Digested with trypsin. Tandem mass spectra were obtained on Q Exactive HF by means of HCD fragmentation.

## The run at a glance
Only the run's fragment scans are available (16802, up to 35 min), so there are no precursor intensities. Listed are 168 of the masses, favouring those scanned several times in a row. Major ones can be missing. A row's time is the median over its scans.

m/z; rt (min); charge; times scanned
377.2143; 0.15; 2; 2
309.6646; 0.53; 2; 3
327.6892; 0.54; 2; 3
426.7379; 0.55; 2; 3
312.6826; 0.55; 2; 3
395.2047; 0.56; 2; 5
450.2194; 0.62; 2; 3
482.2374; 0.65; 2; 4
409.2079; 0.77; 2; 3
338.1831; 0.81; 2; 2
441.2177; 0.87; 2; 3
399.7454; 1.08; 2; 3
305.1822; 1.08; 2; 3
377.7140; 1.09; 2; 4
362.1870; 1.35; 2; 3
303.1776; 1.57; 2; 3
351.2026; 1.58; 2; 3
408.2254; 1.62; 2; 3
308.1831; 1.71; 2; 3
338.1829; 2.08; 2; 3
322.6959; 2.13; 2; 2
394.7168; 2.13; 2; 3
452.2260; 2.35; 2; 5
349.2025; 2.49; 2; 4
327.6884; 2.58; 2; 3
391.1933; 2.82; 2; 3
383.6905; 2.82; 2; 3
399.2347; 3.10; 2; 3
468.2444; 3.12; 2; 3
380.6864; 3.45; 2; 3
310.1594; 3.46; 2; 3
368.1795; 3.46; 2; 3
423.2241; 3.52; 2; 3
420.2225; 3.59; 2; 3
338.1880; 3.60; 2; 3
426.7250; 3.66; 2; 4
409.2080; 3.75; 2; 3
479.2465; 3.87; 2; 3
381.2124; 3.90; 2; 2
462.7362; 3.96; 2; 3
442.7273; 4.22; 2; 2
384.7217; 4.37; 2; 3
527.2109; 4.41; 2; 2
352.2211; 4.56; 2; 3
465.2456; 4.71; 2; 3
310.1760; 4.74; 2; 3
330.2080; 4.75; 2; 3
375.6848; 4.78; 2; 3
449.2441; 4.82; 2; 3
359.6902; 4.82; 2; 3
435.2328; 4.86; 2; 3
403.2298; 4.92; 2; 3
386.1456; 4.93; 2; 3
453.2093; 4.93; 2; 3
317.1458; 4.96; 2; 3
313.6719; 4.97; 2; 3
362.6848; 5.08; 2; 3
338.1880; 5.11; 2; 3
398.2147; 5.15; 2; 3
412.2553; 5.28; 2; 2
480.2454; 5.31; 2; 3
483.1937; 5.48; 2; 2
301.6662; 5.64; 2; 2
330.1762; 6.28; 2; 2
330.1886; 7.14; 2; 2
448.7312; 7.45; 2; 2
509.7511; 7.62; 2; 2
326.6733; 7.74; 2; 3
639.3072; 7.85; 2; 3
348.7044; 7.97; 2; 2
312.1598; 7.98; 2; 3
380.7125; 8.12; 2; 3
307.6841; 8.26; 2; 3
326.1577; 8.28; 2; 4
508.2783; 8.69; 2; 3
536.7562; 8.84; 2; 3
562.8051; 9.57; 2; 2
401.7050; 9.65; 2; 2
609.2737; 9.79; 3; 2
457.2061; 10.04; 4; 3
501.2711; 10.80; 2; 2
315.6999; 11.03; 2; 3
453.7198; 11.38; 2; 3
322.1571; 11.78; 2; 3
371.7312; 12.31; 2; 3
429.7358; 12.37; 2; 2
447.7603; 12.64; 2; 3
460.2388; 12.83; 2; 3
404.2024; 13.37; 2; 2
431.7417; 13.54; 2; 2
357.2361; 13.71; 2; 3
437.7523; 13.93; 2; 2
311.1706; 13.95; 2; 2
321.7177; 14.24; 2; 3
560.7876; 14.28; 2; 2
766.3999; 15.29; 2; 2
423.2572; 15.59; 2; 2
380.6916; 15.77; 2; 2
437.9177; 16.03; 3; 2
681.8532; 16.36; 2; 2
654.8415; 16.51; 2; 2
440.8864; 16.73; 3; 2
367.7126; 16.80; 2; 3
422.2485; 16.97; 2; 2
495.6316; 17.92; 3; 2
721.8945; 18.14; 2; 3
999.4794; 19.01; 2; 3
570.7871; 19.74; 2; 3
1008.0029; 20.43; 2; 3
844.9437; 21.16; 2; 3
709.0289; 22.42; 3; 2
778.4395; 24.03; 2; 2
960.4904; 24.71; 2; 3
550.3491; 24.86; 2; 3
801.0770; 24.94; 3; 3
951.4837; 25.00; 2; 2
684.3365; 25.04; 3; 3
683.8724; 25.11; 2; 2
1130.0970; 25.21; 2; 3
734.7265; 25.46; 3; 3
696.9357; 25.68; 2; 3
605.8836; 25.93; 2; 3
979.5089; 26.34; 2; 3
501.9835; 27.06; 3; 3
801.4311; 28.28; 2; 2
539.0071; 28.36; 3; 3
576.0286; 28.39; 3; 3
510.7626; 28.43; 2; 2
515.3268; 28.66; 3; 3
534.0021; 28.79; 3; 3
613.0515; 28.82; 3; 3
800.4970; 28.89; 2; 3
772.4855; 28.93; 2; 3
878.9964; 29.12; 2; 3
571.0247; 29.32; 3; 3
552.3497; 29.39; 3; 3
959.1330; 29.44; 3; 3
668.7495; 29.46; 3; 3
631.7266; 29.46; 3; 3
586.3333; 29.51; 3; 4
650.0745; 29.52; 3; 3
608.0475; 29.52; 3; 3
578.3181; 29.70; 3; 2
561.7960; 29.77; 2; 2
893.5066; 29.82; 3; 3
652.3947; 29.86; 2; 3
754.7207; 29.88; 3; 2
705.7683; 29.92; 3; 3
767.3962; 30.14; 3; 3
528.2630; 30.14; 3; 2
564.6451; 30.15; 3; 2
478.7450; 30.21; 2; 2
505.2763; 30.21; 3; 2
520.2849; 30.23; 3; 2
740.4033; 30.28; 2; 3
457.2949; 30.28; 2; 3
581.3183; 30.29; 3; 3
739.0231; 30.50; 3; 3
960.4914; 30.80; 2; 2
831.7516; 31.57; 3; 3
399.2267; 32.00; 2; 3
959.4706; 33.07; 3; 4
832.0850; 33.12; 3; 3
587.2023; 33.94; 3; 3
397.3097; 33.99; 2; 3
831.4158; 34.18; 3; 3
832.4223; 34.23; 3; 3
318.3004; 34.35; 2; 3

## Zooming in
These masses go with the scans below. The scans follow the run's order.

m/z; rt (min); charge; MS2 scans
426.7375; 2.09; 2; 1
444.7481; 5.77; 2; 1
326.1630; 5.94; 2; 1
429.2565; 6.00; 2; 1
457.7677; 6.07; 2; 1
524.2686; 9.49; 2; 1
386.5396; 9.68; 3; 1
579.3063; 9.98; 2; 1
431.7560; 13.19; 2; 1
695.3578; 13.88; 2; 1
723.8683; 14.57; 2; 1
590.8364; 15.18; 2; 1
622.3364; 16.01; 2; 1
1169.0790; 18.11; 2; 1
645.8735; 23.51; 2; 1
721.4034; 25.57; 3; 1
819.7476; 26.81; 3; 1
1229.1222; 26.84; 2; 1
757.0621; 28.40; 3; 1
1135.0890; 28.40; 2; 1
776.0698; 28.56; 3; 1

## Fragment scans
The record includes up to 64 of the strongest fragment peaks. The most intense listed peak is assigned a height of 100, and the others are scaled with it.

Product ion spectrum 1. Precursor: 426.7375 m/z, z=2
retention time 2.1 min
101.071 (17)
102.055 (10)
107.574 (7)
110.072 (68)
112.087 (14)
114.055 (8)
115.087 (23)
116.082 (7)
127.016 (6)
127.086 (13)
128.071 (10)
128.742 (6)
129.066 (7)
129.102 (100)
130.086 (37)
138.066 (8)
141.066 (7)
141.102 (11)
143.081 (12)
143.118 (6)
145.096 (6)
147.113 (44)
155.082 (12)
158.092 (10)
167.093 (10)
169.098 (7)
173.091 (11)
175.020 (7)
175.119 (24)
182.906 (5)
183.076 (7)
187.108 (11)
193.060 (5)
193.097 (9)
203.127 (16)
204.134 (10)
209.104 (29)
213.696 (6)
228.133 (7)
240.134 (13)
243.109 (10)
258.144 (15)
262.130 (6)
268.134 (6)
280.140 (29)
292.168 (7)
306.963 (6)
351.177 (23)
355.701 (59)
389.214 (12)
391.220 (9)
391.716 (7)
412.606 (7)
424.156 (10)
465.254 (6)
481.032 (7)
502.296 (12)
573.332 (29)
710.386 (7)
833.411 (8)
Candidate peptides:
#1 AAHAINQK: 99%
Peak identities: 129.102 is y1-H2O, 110.072 is imm H, 355.701 is y6^2, 147.113 is y1, 130.086 is y1-NH3, 573.332 is y5, 209.104 is internal AH, 280.140 is b3, 351.177 is b4, 115.087 is a2, 101.071 is imm Q, 258.144 is y2-NH3, 143.081 is b2, 502.296 is y4, 389.214 is y3, 243.109 is internal NQ, 391.220 is y7^2, 710.386 is y6, 228.133 is internal IN, 262.130 is b3-H2O

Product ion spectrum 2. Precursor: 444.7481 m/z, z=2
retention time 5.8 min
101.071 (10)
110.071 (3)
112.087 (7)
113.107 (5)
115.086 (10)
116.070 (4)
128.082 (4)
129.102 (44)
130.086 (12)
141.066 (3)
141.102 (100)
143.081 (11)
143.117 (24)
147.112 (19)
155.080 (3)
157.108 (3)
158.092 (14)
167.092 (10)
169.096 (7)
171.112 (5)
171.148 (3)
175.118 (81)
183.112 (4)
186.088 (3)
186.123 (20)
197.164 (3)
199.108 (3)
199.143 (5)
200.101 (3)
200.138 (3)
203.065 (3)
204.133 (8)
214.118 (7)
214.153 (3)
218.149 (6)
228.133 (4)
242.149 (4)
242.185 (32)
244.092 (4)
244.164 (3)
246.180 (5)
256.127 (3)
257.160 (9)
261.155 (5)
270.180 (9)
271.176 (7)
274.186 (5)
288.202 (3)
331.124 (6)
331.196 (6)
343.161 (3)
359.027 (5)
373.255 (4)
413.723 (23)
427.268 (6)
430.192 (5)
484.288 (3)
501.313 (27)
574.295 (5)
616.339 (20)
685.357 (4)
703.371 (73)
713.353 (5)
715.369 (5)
Candidate peptides:
#1 (+57.02)-KSDQVVR: 75%
#2 K(+57.02)SDQVVR: 10%
Peak identities, taking the likeliest candidate: 175.118 is y1, 703.371 is y6, 501.313 is y4, 186.123 is b1, 616.339 is y5, 158.092 is y1-NH3, 101.071 is imm Q, 257.160 is y2-NH3, 112.087 is imm R-NH3, 331.124 is internal SDQ, 430.192 is internal SDQV, 274.186 is y2, 685.357 is y6-H2O, 373.255 is y3, 484.288 is y4-NH3, 256.127 is b2-NH3, 157.108 is y1-H2O, 343.161 is internal DQV

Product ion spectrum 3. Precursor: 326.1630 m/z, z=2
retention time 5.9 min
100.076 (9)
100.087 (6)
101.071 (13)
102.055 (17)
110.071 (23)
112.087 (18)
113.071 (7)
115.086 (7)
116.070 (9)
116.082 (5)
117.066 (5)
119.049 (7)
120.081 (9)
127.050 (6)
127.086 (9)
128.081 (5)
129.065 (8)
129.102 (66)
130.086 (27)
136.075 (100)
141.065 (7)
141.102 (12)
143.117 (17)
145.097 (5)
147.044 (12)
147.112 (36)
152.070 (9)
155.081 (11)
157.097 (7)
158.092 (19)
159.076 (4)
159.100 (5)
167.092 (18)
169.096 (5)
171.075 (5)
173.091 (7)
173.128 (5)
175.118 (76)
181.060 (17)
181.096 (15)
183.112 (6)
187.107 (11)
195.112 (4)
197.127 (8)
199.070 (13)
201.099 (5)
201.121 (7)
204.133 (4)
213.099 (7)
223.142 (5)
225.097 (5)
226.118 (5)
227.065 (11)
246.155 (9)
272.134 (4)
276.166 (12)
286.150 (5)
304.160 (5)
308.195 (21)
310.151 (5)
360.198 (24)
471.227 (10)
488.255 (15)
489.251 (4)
Candidate peptides: no confident match

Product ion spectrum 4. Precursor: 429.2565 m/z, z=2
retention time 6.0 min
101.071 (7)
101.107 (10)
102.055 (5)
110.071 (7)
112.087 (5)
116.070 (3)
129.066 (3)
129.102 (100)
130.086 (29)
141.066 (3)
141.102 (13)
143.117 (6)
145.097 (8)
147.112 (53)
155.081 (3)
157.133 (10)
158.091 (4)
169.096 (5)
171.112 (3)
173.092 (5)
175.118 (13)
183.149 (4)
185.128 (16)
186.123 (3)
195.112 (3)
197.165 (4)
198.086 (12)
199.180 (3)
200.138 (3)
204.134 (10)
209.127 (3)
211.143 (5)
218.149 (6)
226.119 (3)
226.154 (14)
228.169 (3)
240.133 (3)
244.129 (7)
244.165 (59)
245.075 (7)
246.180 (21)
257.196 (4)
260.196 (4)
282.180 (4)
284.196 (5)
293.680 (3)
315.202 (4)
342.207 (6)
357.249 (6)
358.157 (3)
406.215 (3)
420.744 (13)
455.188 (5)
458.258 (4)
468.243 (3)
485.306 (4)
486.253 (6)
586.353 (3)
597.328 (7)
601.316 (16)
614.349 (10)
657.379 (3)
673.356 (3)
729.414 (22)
Candidate peptides:
#1 KKDELPK: 98%
Peak identities: 129.102 is y1-H2O, 244.165 is y2, 147.112 is y1, 130.086 is y1-NH3, 729.414 is y6, 601.316 is y5, 226.154 is y2-H2O, 420.744 is precursor-NH3^2, 614.349 is b5, 101.107 is a1, 597.328 is b5-NH3, 357.249 is y3, 486.253 is internal KDEL, 102.055 is imm E, 257.196 is b2, 586.353 is a5, 358.157 is internal DEL

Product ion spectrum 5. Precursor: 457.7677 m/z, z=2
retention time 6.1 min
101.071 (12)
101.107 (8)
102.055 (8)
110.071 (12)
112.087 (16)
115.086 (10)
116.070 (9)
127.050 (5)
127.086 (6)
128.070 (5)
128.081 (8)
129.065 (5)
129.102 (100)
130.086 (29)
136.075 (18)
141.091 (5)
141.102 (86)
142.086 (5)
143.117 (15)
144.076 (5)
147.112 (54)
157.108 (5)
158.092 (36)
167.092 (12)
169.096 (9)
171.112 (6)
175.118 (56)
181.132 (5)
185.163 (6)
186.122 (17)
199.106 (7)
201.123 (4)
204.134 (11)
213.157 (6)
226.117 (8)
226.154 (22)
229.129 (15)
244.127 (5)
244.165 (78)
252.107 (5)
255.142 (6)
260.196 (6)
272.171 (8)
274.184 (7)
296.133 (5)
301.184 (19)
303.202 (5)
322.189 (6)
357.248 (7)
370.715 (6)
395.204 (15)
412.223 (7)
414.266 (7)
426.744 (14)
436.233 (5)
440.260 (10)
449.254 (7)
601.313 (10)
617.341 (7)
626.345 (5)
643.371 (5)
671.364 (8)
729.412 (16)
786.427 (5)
Compared with scan 4, the neutral mass is about 57.02 Da heavier. The peaks in common include that scan's y1, y2, y3, y5 and y6. Moved by the same mass: that scan's b5 to 671.364.
Candidate peptides:
#1 (+57.02)-KKDELPK: 70%
#2 K(+57.02)KDELPK: 5%
Peak identities, taking the likeliest candidate: 129.102 is y1-H2O, 244.165 is y2, 147.112 is y1, 130.086 is y1-NH3, 226.154 is y2-H2O, 186.122 is b1, 729.412 is y6, 601.313 is y5, 101.107 is imm K, 102.055 is imm E, 671.364 is b5, 449.254 is precursor-NH3^2, 357.248 is y3, 643.371 is a5

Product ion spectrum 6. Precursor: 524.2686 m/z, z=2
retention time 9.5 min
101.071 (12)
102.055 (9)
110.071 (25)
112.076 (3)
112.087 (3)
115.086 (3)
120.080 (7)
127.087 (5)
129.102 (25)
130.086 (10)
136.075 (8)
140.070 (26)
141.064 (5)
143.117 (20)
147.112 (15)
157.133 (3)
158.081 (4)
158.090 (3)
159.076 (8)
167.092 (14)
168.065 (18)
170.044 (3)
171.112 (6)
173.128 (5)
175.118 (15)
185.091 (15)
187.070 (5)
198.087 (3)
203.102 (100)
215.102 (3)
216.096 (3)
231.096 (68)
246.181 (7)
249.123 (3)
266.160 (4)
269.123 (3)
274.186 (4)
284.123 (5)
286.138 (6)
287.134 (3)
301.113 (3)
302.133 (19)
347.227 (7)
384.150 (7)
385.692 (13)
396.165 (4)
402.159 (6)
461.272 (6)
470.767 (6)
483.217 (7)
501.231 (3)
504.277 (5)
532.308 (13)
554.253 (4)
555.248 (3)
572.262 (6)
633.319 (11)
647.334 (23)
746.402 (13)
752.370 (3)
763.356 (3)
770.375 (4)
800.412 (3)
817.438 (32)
Candidate peptides:
#1 TEAVDANTVK: 99%
Peak identities: 203.102 is a2, 231.096 is b2, 817.438 is y8, 129.102 is y1-H2O, 647.334 is y6, 143.117 is internal AV-CO, 302.133 is b3, 147.112 is y1, 746.402 is y7, 532.308 is y5, 130.086 is y1-NH3, 102.055 is imm E, 159.076 is internal DA-CO, 347.227 is y3, 246.181 is y2, 402.159 is internal DANT, 171.112 is internal AV, 461.272 is y4, 286.138 is internal AVD, 284.123 is b3-H2O, 187.070 is internal DA, 216.096 is internal NT, 301.113 is internal DAN, 287.134 is internal ANT, 198.087 is internal NT-H2O, 800.412 is y8-NH3, 215.102 is internal VD, 269.123 is internal ANT-H2O

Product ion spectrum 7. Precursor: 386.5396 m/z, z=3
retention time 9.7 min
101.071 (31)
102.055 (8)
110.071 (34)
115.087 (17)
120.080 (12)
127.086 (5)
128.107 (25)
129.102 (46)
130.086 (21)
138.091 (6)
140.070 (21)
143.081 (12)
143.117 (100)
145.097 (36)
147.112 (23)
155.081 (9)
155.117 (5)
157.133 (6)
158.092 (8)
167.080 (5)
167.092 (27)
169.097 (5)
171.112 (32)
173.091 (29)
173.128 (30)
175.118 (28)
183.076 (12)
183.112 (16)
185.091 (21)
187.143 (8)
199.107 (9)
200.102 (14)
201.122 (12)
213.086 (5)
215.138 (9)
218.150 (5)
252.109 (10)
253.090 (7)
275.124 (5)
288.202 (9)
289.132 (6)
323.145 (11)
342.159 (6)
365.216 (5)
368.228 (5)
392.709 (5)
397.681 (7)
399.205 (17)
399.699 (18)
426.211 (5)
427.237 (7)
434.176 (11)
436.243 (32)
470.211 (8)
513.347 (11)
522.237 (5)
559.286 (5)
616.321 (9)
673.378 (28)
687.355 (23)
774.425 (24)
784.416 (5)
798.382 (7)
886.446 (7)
Candidate peptides:
#1 VTAAQAGH(+57.02)FAK: 75%
Peak identities: 129.102 is y1-H2O, 110.071 is imm H, 101.071 is imm Q, 173.128 is a2, 147.112 is y1, 687.355 is y6, 130.086 is y1-NH3, 399.699 is y7-NH3^2, 183.112 is y3^2, 201.122 is b2, 120.080 is imm F, 323.145 is internal AGH(+57.02), 616.321 is y5, 470.211 is internal AGH(+57.02)F, 798.382 is y7-NH3, 886.446 is y8, 218.150 is y2, 365.216 is y3

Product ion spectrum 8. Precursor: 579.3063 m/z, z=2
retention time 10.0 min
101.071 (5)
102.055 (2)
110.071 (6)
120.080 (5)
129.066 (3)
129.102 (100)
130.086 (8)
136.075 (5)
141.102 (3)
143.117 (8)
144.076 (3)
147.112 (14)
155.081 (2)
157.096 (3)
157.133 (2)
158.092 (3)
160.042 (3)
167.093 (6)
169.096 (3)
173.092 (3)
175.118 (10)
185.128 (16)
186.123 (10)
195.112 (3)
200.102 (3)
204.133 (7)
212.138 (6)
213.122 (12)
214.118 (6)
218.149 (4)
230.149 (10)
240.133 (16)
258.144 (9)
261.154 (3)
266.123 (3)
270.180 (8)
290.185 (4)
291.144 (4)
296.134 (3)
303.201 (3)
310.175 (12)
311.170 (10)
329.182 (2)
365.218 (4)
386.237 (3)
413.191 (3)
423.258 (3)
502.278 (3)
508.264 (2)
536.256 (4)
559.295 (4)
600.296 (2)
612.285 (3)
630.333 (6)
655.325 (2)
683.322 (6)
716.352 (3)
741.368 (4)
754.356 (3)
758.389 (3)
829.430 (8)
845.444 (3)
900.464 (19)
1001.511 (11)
Candidate peptides:
#1 (+57.02)-VTAAQAGHFAK: 90%
Peak identities: 129.102 is a1, 900.464 is y9, 240.133 is b2-H2O, 147.112 is y1, 1001.511 is y10, 311.170 is b3-H2O, 230.149 is a2, 258.144 is b2, 829.430 is y8, 130.086 is y1-NH3, 110.071 is imm H, 630.333 is y6, 101.071 is imm Q, 120.080 is imm F, 365.218 is y3, 559.295 is y5, 741.368 is y7-NH3, 218.149 is y2, 502.278 is y4, 200.102 is internal AQ, 413.191 is internal AGHF, 157.096 is b1, 173.092 is internal TA, 266.123 is internal AGH, 758.389 is y7, 129.066 is internal AG, 155.081 is internal TA-H2O, 329.182 is b3

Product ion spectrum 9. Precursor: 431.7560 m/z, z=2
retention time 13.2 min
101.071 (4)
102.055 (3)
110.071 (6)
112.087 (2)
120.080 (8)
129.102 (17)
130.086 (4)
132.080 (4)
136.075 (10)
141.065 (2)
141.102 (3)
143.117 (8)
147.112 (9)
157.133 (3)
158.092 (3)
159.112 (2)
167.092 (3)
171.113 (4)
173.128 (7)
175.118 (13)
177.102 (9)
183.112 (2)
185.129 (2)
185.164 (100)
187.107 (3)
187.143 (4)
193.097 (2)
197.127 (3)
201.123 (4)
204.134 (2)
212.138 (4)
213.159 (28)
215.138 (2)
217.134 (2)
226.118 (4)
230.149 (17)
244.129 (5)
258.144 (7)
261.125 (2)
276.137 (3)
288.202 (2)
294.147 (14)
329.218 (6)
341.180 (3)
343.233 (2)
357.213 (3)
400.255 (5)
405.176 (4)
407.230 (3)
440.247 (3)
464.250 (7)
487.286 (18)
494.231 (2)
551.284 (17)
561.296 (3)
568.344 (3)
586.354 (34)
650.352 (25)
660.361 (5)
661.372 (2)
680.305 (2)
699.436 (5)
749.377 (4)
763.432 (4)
Candidate peptides:
#1 VIVSGLM(+15.99)K: 99%
Peak identities: 185.164 is a2, 586.354 is y6-CH4SO, 213.159 is b2, 650.352 is y6, 487.286 is y5-CH4SO, 129.102 is y1-H2O, 230.149 is y2-CH4SO, 551.284 is y5, 294.147 is y2, 147.112 is y1, 143.117 is internal GL-CO, 258.144 is internal SGL, 464.250 is y4, 400.255 is y4-CH4SO, 244.129 is internal VSG, 699.436 is y7-CH4SO, 226.118 is internal VSG-H2O, 130.086 is y1-NH3, 763.432 is y7, 171.113 is internal GL, 405.176 is internal SGLM(+15.99), 187.107 is internal VS, 357.213 is internal IVSG, 276.137 is y2-H2O, 407.230 is y3, 159.112 is internal VS-CO, 261.125 is internal LM(+15.99), 343.233 is y3-CH4SO

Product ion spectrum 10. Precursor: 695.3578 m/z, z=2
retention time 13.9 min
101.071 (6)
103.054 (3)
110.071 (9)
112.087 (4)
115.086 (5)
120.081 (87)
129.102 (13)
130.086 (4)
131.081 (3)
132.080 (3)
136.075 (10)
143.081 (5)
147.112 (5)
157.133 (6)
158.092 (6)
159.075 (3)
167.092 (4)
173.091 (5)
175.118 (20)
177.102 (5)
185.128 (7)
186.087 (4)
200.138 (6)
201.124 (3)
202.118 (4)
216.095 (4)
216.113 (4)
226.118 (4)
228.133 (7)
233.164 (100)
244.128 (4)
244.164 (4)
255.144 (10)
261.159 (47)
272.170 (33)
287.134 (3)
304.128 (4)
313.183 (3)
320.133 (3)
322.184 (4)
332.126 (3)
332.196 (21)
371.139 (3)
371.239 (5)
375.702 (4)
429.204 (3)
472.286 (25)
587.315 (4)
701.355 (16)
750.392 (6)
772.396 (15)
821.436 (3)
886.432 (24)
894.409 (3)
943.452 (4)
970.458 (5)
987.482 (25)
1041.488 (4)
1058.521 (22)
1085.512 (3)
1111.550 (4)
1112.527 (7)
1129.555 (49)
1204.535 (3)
Candidate peptides:
#1 FIAATNANDTVPR: 99%
Peak identities: 233.164 is a2, 120.081 is imm F, 1129.555 is y11, 261.159 is b2, 272.170 is y2, 472.286 is y4, 987.482 is y9, 886.432 is y8, 1058.521 is y10, 332.196 is b3, 175.118 is y1, 701.355 is y6, 772.396 is y7, 255.144 is y2-NH3, 185.128 is internal IA, 1112.527 is y11-NH3, 158.092 is y1-NH3, 157.133 is internal IA-CO, 143.081 is internal AA, 970.458 is y9-NH3, 371.239 is y3, 173.091 is internal AT, 115.086 is internal AA-CO, 186.087 is internal NA, 1041.488 is y10-NH3, 244.128 is internal AAT, 226.118 is internal AAT-H2O, 216.095 is internal TN, 587.315 is y5, 112.087 is imm R-NH3, 1111.550 is y11-H2O, 287.134 is internal ATN, 201.124 is internal TV

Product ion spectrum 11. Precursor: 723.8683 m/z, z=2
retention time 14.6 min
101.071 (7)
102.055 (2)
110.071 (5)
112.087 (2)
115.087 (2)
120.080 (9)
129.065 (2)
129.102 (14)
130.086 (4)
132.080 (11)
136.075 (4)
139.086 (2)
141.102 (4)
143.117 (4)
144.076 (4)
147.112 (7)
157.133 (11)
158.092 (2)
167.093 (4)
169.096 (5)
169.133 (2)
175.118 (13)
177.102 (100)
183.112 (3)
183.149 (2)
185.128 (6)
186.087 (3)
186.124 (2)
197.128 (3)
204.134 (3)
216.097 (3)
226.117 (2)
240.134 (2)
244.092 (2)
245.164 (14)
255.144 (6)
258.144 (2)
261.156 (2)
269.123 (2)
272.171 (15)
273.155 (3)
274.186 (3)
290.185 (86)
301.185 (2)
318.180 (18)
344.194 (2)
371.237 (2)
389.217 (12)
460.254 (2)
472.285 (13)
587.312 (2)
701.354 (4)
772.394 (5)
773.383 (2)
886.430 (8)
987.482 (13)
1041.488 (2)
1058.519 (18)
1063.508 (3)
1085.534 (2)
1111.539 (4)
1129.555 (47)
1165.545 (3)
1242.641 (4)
Against scan 10, the neutral mass is about 57.02 Da heavier. Shared peaks include that scan's y4, y5, y6, y7, y8, y9, y10 and y11. Shifted by that mass: that scan's b2 to 318.180, b3 to 389.217.
Candidate peptides:
#1 (+57.02)-FIAATNANDTVPR: 85%
Peak identities: 177.102 is a1, 290.185 is a2, 1129.555 is y11, 318.180 is b2, 1058.519 is y10, 272.171 is y2, 472.285 is y4, 175.118 is y1, 987.482 is y9, 389.217 is b3, 157.133 is internal IA-CO, 120.080 is imm F, 886.430 is y8, 185.128 is internal IA, 255.144 is y2-NH3, 772.394 is y7, 1111.539 is y11-H2O, 701.354 is y6, 1242.641 is y12, 186.087 is internal NA, 216.097 is internal TN, 197.128 is internal VP, 112.087 is imm R-NH3, 158.092 is y1-NH3, 371.237 is y3, 460.254 is b4, 587.312 is y5, 1041.488 is y10-NH3, 169.133 is internal VP-CO

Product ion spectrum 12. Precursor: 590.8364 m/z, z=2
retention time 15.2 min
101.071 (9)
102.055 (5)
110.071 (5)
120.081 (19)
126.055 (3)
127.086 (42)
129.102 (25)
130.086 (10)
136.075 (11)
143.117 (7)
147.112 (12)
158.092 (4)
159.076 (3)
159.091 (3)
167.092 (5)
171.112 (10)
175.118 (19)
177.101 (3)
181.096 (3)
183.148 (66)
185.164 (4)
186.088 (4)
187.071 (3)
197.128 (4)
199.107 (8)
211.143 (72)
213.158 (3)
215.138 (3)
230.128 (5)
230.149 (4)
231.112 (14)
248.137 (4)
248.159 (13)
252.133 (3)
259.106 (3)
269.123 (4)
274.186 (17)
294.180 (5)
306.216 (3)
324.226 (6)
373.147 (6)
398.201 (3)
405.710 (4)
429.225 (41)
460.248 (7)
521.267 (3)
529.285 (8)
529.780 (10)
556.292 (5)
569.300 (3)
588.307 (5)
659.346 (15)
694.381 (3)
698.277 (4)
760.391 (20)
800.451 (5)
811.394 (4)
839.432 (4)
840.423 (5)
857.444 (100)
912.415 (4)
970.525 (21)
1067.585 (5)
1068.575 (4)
Candidate peptides:
#1 LPLPTAQGEVR: 99%
Peak identities: 857.444 is y8, 211.143 is b2, 183.148 is a2, 429.225 is y8^2, 970.525 is y9, 760.391 is y7, 175.118 is y1, 274.186 is y2, 659.346 is y6, 171.112 is internal PT-CO, 101.071 is imm Q, 199.107 is internal PT, 460.248 is y4, 324.226 is b3, 588.307 is y5, 102.055 is imm E, 1067.585 is y10, 840.423 is y8-NH3, 839.432 is y8-H2O, 186.088 is internal QG, 158.092 is y1-NH3, 181.096 is internal PT-H2O, 398.201 is internal PTAQ, 306.216 is b3-H2O, 159.076 is internal GE-CO, 187.071 is internal GE

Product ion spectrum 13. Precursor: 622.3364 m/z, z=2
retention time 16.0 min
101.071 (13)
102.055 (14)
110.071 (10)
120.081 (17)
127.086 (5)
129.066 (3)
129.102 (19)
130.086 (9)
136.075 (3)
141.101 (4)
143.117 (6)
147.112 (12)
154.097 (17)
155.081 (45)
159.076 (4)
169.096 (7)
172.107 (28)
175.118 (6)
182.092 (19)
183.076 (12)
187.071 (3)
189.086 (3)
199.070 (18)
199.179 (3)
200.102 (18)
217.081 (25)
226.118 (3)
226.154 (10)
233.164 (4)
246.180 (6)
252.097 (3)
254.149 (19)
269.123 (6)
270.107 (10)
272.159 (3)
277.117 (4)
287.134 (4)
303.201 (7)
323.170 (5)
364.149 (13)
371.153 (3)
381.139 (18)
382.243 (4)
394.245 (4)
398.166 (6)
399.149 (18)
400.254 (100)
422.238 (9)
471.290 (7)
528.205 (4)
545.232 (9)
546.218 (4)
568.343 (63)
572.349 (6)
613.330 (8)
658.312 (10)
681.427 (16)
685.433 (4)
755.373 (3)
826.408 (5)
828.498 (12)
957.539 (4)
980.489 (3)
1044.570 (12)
Candidate peptides:
#1 QASEFLPAPGVK: 99%
Peak identities: 400.254 is y4, 568.343 is y6, 155.081 is internal PG, 172.107 is a2, 217.081 is internal SE, 254.149 is internal PGV, 182.092 is b2-H2O, 129.102 is y1-H2O, 399.149 is b4-NH3, 200.102 is b2, 199.070 is internal SE-H2O, 120.081 is imm F, 681.427 is y7, 102.055 is imm E, 364.149 is internal SEF, 101.071 is a1, 183.076 is b2-NH3, 147.112 is y1, 828.498 is y8, 1044.570 is y10, 270.107 is b3-NH3, 658.312 is b6-H2O, 422.238 is internal PAPGV, 545.232 is b5-H2O, 130.086 is y1-NH3, 613.330 is precursor-H2O^2, 303.201 is y3, 471.290 is y5, 169.096 is internal PA, 269.123 is b3-H2O, 246.180 is y2, 398.166 is b4-H2O, 826.408 is b8-H2O, 127.086 is internal PG-CO, 323.170 is internal PAPG, 382.243 is y4-H2O, 546.218 is b5-NH3, 277.117 is internal EF, 159.076 is internal AS, 957.539 is y9, 287.134 is b3, 141.101 is internal PA-CO, 755.373 is b7-H2O, 189.086 is internal SE-CO, 980.489 is b10-H2O, 226.118 is internal APG

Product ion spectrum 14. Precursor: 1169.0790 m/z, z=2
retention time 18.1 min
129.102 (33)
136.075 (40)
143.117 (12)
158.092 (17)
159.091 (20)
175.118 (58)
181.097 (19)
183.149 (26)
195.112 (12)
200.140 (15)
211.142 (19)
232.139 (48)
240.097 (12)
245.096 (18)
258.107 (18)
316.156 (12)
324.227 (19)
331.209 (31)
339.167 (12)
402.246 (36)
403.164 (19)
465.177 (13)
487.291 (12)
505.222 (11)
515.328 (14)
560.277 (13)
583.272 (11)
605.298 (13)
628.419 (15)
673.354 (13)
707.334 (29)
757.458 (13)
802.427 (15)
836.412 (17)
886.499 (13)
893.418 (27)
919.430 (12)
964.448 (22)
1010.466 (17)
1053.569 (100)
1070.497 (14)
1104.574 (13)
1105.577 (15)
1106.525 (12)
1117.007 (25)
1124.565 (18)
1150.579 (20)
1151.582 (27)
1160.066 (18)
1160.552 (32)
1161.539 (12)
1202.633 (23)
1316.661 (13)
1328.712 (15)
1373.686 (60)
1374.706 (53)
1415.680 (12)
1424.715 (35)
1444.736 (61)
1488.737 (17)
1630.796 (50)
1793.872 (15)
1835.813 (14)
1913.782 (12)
Candidate peptides:
#1 KAQESYWAGNSTQEELLAVGR: 99%
Peak identities: 1444.736 is y14, 1373.686 is y13, 175.118 is y1, 1630.796 is y15, 232.139 is y2, 136.075 is imm Y, 402.246 is y4, 1160.552 is precursor-NH3^2, 331.209 is y3, 707.334 is b6, 893.418 is b7, 1202.633 is y11, 964.448 is b8, 159.091 is imm W, 258.107 is internal QE, 1160.066 is precursor-H2O^2, 158.092 is y1-NH3, 1793.872 is y16, 200.140 is b2, 628.419 is y6, 515.328 is y5, 1316.661 is y12, 886.499 is y8, 757.458 is y7, 240.097 is internal QE-H2O

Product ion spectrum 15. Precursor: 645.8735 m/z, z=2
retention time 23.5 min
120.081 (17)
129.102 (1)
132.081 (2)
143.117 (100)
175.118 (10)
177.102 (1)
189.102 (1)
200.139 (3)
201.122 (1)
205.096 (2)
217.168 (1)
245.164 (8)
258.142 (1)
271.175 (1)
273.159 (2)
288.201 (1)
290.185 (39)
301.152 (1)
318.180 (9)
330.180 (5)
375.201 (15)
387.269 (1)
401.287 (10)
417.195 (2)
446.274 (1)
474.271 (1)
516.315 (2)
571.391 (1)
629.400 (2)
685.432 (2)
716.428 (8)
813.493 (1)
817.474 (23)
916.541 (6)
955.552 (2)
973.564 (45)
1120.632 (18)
Candidate peptides:
#1 (+57.02)-LFGVTSLDIIR: 80%
Peak identities: 143.117 is a1, 973.564 is y9, 290.185 is a2, 817.474 is y7, 1120.632 is y10, 120.081 is imm F, 375.201 is b3, 401.287 is y3, 175.118 is y1, 318.180 is b2, 716.428 is y6, 916.541 is y8, 629.400 is y5, 516.315 is y4, 955.552 is y9-H2O, 417.195 is internal TSLD, 205.096 is internal FG, 288.201 is y2, 258.142 is internal GVT, 177.102 is internal FG-CO, 201.122 is internal VT, 271.175 is y2-NH3, 446.274 is a4, 474.271 is b4

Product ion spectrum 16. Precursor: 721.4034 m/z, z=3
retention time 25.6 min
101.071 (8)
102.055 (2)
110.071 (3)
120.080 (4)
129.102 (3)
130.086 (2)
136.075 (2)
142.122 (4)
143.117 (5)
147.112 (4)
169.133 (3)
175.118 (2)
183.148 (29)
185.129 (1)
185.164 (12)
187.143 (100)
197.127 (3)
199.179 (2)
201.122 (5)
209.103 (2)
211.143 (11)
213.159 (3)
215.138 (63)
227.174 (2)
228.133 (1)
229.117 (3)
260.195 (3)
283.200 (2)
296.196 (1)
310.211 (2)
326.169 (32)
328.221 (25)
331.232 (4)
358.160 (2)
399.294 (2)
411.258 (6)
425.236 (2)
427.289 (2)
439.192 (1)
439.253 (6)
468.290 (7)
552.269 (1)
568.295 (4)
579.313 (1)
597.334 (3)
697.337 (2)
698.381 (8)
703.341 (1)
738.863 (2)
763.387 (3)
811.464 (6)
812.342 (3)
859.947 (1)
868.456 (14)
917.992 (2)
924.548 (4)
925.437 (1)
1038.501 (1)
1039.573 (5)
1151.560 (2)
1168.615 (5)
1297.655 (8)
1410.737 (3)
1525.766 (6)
Candidate peptides:
#1 TILVPIDIEEDLLTEHALK: 99%
Peak identities: 187.143 is a2, 215.138 is b2, 326.169 is internal PID, 183.148 is internal PI-CO, 328.221 is b3, 868.456 is y15^2, 185.164 is internal LV-CO, 211.143 is internal PI, 698.381 is y6, 1297.655 is y11, 468.290 is y4, 1525.766 is y13, 439.253 is internal PIDI, 811.464 is y7, 201.122 is internal ID-CO, 1168.615 is y10, 1039.573 is y9, 147.112 is y1, 924.548 is y8, 331.232 is y3, 568.295 is internal PIDIE, 229.117 is internal ID, 213.159 is internal LV, 129.102 is y1-H2O, 110.071 is imm H, 763.387 is y13^2, 1410.737 is y12, 260.195 is y2, 197.127 is b2-H2O, 597.334 is y5, 917.992 is y16^2, 427.289 is b4, 310.211 is b3-H2O, 209.103 is internal HA, 130.086 is y1-NH3, 697.337 is internal PIDIEE, 227.174 is internal IL, 199.179 is internal IL-CO, 102.055 is imm E, 425.236 is internal VPID, 358.160 is internal DIE, 399.294 is a4, 859.947 is y15-NH3^2, 439.192 is internal TEHA, 185.129 is internal AL

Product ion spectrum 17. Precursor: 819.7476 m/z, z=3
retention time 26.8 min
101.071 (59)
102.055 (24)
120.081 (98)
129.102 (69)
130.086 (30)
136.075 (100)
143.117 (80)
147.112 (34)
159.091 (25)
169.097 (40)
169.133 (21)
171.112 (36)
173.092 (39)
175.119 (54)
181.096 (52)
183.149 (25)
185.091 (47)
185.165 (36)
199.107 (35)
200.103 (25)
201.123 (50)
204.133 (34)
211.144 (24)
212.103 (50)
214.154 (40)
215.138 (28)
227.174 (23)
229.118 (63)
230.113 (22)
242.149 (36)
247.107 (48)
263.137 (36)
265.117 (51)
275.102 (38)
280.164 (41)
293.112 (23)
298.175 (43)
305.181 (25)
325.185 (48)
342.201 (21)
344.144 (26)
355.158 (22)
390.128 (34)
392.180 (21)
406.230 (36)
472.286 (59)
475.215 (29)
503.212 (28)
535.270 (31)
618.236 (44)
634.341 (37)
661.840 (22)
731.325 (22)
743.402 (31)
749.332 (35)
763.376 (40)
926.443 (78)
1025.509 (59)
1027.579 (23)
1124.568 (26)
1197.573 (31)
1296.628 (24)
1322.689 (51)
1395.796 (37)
Candidate peptides:
#1 EYDLDLITTAPTVVYEVETTGK: 99%
Peak identities: 136.075 is imm Y, 926.443 is y8, 129.102 is y1-H2O, 1025.509 is y9, 1322.689 is y12, 265.117 is a2, 618.236 is b5-H2O, 298.175 is internal PTV, 280.164 is internal PTV-H2O, 763.376 is y7, 275.102 is b2-H2O, 634.341 is y6, 406.230 is y4, 749.332 is b6, 147.112 is y1, 390.128 is b3-H2O, 204.133 is y2, 535.270 is y5, 130.086 is y1-NH3, 503.212 is b4-H2O, 1124.568 is y10, 344.144 is internal DLD, 305.181 is y3, 102.055 is a1, 293.112 is b2, 731.325 is b6-H2O, 661.840 is y12^2, 342.201 is internal LDL, 392.180 is internal YDL

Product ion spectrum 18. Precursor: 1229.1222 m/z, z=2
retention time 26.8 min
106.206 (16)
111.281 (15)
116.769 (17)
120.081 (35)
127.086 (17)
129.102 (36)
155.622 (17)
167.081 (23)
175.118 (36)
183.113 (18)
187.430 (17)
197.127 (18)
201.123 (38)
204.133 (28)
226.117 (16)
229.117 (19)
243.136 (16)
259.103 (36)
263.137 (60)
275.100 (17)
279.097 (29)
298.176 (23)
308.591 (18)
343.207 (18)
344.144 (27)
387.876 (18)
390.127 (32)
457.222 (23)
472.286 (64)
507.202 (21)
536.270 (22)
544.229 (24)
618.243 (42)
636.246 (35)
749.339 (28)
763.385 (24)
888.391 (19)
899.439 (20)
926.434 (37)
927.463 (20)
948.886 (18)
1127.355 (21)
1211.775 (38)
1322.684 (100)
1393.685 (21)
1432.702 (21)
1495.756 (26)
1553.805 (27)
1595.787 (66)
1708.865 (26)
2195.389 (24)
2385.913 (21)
The same neutral mass as scan 17, at another charge and at about the same time. The peaks in common include scan 17's b6, y2, y7, y8 and y12.
Candidate peptides:
#1 EYDLDLITTAPTVVYEVETTGK: 90%
Peak identities: 1322.684 is y12, 1595.787 is y15, 618.243 is b5-H2O, 926.434 is y8, 129.102 is y1-H2O, 636.246 is b5, 390.127 is b3-H2O, 749.339 is b6, 204.133 is y2, 344.144 is internal DLD, 1708.865 is y16, 763.385 is y7, 298.176 is internal PTV, 1393.685 is y13, 507.202 is internal YDLD, 1432.702 is b13, 275.100 is b2-H2O

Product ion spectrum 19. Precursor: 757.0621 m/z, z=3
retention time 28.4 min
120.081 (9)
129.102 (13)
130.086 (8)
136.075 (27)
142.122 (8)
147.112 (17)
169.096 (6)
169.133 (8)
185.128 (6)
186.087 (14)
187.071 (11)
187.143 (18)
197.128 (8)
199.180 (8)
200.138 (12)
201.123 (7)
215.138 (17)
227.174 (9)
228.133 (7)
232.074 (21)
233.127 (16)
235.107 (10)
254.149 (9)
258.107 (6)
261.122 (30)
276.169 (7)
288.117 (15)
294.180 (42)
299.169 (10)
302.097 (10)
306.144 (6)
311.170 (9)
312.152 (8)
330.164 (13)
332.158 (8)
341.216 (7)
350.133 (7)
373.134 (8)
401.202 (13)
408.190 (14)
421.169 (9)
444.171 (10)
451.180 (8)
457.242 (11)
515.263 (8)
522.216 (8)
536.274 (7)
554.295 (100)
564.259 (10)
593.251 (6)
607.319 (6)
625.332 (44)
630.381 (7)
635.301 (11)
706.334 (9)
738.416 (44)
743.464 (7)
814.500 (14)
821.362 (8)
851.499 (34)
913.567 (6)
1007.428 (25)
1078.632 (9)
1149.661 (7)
Candidate peptides:
#1 ITDAYAADADIANLLLAPYFK: 99%
Peak identities: 554.295 is y4, 738.416 is y6, 625.332 is y5, 294.180 is y2, 851.499 is y7, 261.122 is internal PY, 136.075 is imm Y, 1007.428 is b10, 187.143 is a2, 215.138 is b2, 147.112 is y1, 233.127 is internal PY-CO, 288.117 is internal TDA, 408.190 is internal PYF, 186.087 is internal AN, 129.102 is y1-H2O, 330.164 is b3, 401.202 is b4, 200.138 is internal NL-CO, 187.071 is internal DA, 635.301 is b6, 457.242 is y3, 235.107 is internal AY, 302.097 is internal DAD, 564.259 is b5, 299.169 is internal IAN, 1078.632 is y9, 421.169 is internal DAYA, 227.174 is internal LL, 120.081 is imm F, 706.334 is b7, 373.134 is internal ADAD, 451.180 is internal TDAY, 312.152 is b3-H2O, 332.158 is internal APY, 821.362 is b8, 130.086 is y1-NH3, 199.180 is internal LL-CO, 197.128 is b2-H2O, 228.133 is internal NL, 350.133 is internal DAY, 1149.661 is y10, 276.169 is y2-H2O, 341.216 is internal NLL, 258.107 is internal AAD, 185.128 is internal IA, 306.144 is internal AYA, 169.096 is internal AP

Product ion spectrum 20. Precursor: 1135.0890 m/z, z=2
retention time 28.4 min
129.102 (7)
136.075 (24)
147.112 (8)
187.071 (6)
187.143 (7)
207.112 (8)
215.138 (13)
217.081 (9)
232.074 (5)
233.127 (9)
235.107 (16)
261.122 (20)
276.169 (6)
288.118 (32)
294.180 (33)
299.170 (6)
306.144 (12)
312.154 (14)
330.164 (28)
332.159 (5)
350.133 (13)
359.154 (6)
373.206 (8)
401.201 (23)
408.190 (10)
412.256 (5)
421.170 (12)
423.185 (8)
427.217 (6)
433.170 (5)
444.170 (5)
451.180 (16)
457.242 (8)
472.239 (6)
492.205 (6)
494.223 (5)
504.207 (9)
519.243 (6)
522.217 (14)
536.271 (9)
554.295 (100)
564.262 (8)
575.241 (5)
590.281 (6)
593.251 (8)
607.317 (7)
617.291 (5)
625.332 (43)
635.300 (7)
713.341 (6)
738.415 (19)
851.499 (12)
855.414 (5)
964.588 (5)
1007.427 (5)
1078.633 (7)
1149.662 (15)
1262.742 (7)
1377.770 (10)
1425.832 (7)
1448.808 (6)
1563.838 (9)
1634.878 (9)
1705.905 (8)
Same neutral mass as scan 19, at another charge and at about the same time. Recurring here: scan 19's y2, y3, y4, y5, y6, y7, y9 and y10.
Candidate peptides:
#1 ITDAYAADADIANLLLAPYFK: 99%
Peak identities: 554.295 is y4, 625.332 is y5, 294.180 is y2, 288.118 is internal TDA, 330.164 is b3, 136.075 is imm Y, 401.201 is b4, 261.122 is internal PY, 738.415 is y6, 235.107 is internal AY, 451.180 is internal TDAY, 1149.662 is y10, 312.154 is b3-H2O, 350.133 is internal DAY, 215.138 is b2, 306.144 is internal AYA, 851.499 is y7, 421.170 is internal DAYA, 408.190 is internal PYF, 1377.770 is y12, 536.271 is a5, 1563.838 is y14, 233.127 is internal PY-CO, 1634.878 is y15, 217.081 is internal TD, 564.262 is b5, 1705.905 is y16, 147.112 is y1, 373.206 is a4, 207.112 is internal AY-CO, 457.242 is y3, 1078.633 is y9, 635.300 is b6, 1262.742 is y11, 187.143 is a2, 129.102 is y1-H2O, 1448.808 is y13, 276.169 is y2-H2O, 187.071 is internal DA, 299.170 is internal IAN, 332.159 is internal APY, 412.256 is internal IANL, 964.588 is y8, 1007.427 is b10, 617.291 is b6-H2O

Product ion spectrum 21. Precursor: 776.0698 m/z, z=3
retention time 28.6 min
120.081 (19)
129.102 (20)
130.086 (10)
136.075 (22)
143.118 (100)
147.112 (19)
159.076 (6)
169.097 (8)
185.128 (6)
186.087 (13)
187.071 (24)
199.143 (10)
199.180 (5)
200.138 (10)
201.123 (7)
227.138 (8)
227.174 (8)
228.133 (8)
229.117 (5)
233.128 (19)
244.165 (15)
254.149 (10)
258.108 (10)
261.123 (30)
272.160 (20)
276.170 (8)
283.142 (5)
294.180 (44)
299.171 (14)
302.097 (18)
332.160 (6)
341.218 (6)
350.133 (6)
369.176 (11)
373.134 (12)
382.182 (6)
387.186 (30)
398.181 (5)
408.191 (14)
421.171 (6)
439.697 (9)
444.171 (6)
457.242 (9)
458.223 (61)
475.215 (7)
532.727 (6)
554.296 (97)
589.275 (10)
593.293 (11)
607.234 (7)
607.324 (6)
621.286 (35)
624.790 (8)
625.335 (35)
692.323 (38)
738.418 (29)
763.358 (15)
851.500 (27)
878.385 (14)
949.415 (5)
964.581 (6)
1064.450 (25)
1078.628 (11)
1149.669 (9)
Against scan 19, the neutral mass is about 57.02 Da heavier. The peaks in common include that scan's y2, y3, y4, y5, y6, y7, y9 and y10. Shifted by that mass: that scan's b2 to 272.160, b3 to 387.186, b4 to 458.223, b5 to 621.286, b6 to 692.323.
Candidate peptides:
#1 (+57.02)-ITDAYAADADIANLLLAPYFK: 70%
Peak identities: 143.118 is a1, 554.296 is y4, 458.223 is b4, 294.180 is y2, 692.323 is b6, 625.335 is y5, 621.286 is b5, 387.186 is b3, 261.123 is internal PY, 738.418 is y6, 851.500 is y7, 1064.450 is b10, 187.071 is internal DA, 136.075 is imm Y, 129.102 is y1-H2O, 272.160 is b2, 233.128 is internal PY-CO, 120.081 is imm F, 147.112 is y1, 302.097 is internal DAD, 244.165 is a2, 763.358 is b7, 408.191 is internal PYF, 299.171 is internal IAN, 878.385 is b8, 186.087 is internal AN, 373.134 is internal ADAD, 593.293 is a5, 369.176 is b3-H2O, 1078.628 is y9, 254.149 is b2-H2O, 258.108 is internal AAD, 200.138 is internal NL-CO, 130.086 is y1-NH3, 1149.669 is y10, 457.242 is y3, 169.097 is internal AP, 228.133 is internal NL, 276.170 is y2-H2O, 227.174 is internal LL, 201.123 is internal DI-CO, 341.218 is internal NLL, 332.160 is internal APY, 185.128 is internal IA, 964.581 is y8, 159.076 is internal DA-CO, 350.133 is internal DAY, 421.171 is internal DAYA, 199.180 is internal LL-CO, 229.117 is internal DI, 949.415 is b9

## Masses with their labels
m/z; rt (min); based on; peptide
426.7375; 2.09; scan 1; AAHAINQK
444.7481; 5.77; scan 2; (+57.02)-KSDQVVR (site uncertain)
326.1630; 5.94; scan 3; not assigned
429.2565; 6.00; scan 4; KKDELPK
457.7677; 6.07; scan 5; (+57.02)-KKDELPK (uncertain)
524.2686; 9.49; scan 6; TEAVDANTVK
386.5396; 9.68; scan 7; VTAAQAGH(+57.02)FAK (uncertain)
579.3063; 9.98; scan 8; (+57.02)-VTAAQAGHFAK
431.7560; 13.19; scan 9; VIVSGLM(+15.99)K
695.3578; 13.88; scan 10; FIAATNANDTVPR
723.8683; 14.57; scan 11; (+57.02)-FIAATNANDTVPR
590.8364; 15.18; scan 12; LPLPTAQGEVR
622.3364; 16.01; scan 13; QASEFLPAPGVK
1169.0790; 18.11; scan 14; KAQESYWAGNSTQEELLAVGR
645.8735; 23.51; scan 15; (+57.02)-LFGVTSLDIIR (uncertain)
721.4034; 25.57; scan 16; TILVPIDIEEDLLTEHALK
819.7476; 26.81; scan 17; EYDLDLITTAPTVVYEVETTGK
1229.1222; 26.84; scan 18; EYDLDLITTAPTVVYEVETTGK
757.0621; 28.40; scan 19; ITDAYAADADIANLLLAPYFK
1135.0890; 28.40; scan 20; ITDAYAADADIANLLLAPYFK
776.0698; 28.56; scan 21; (+57.02)-ITDAYAADADIANLLLAPYFK (uncertain)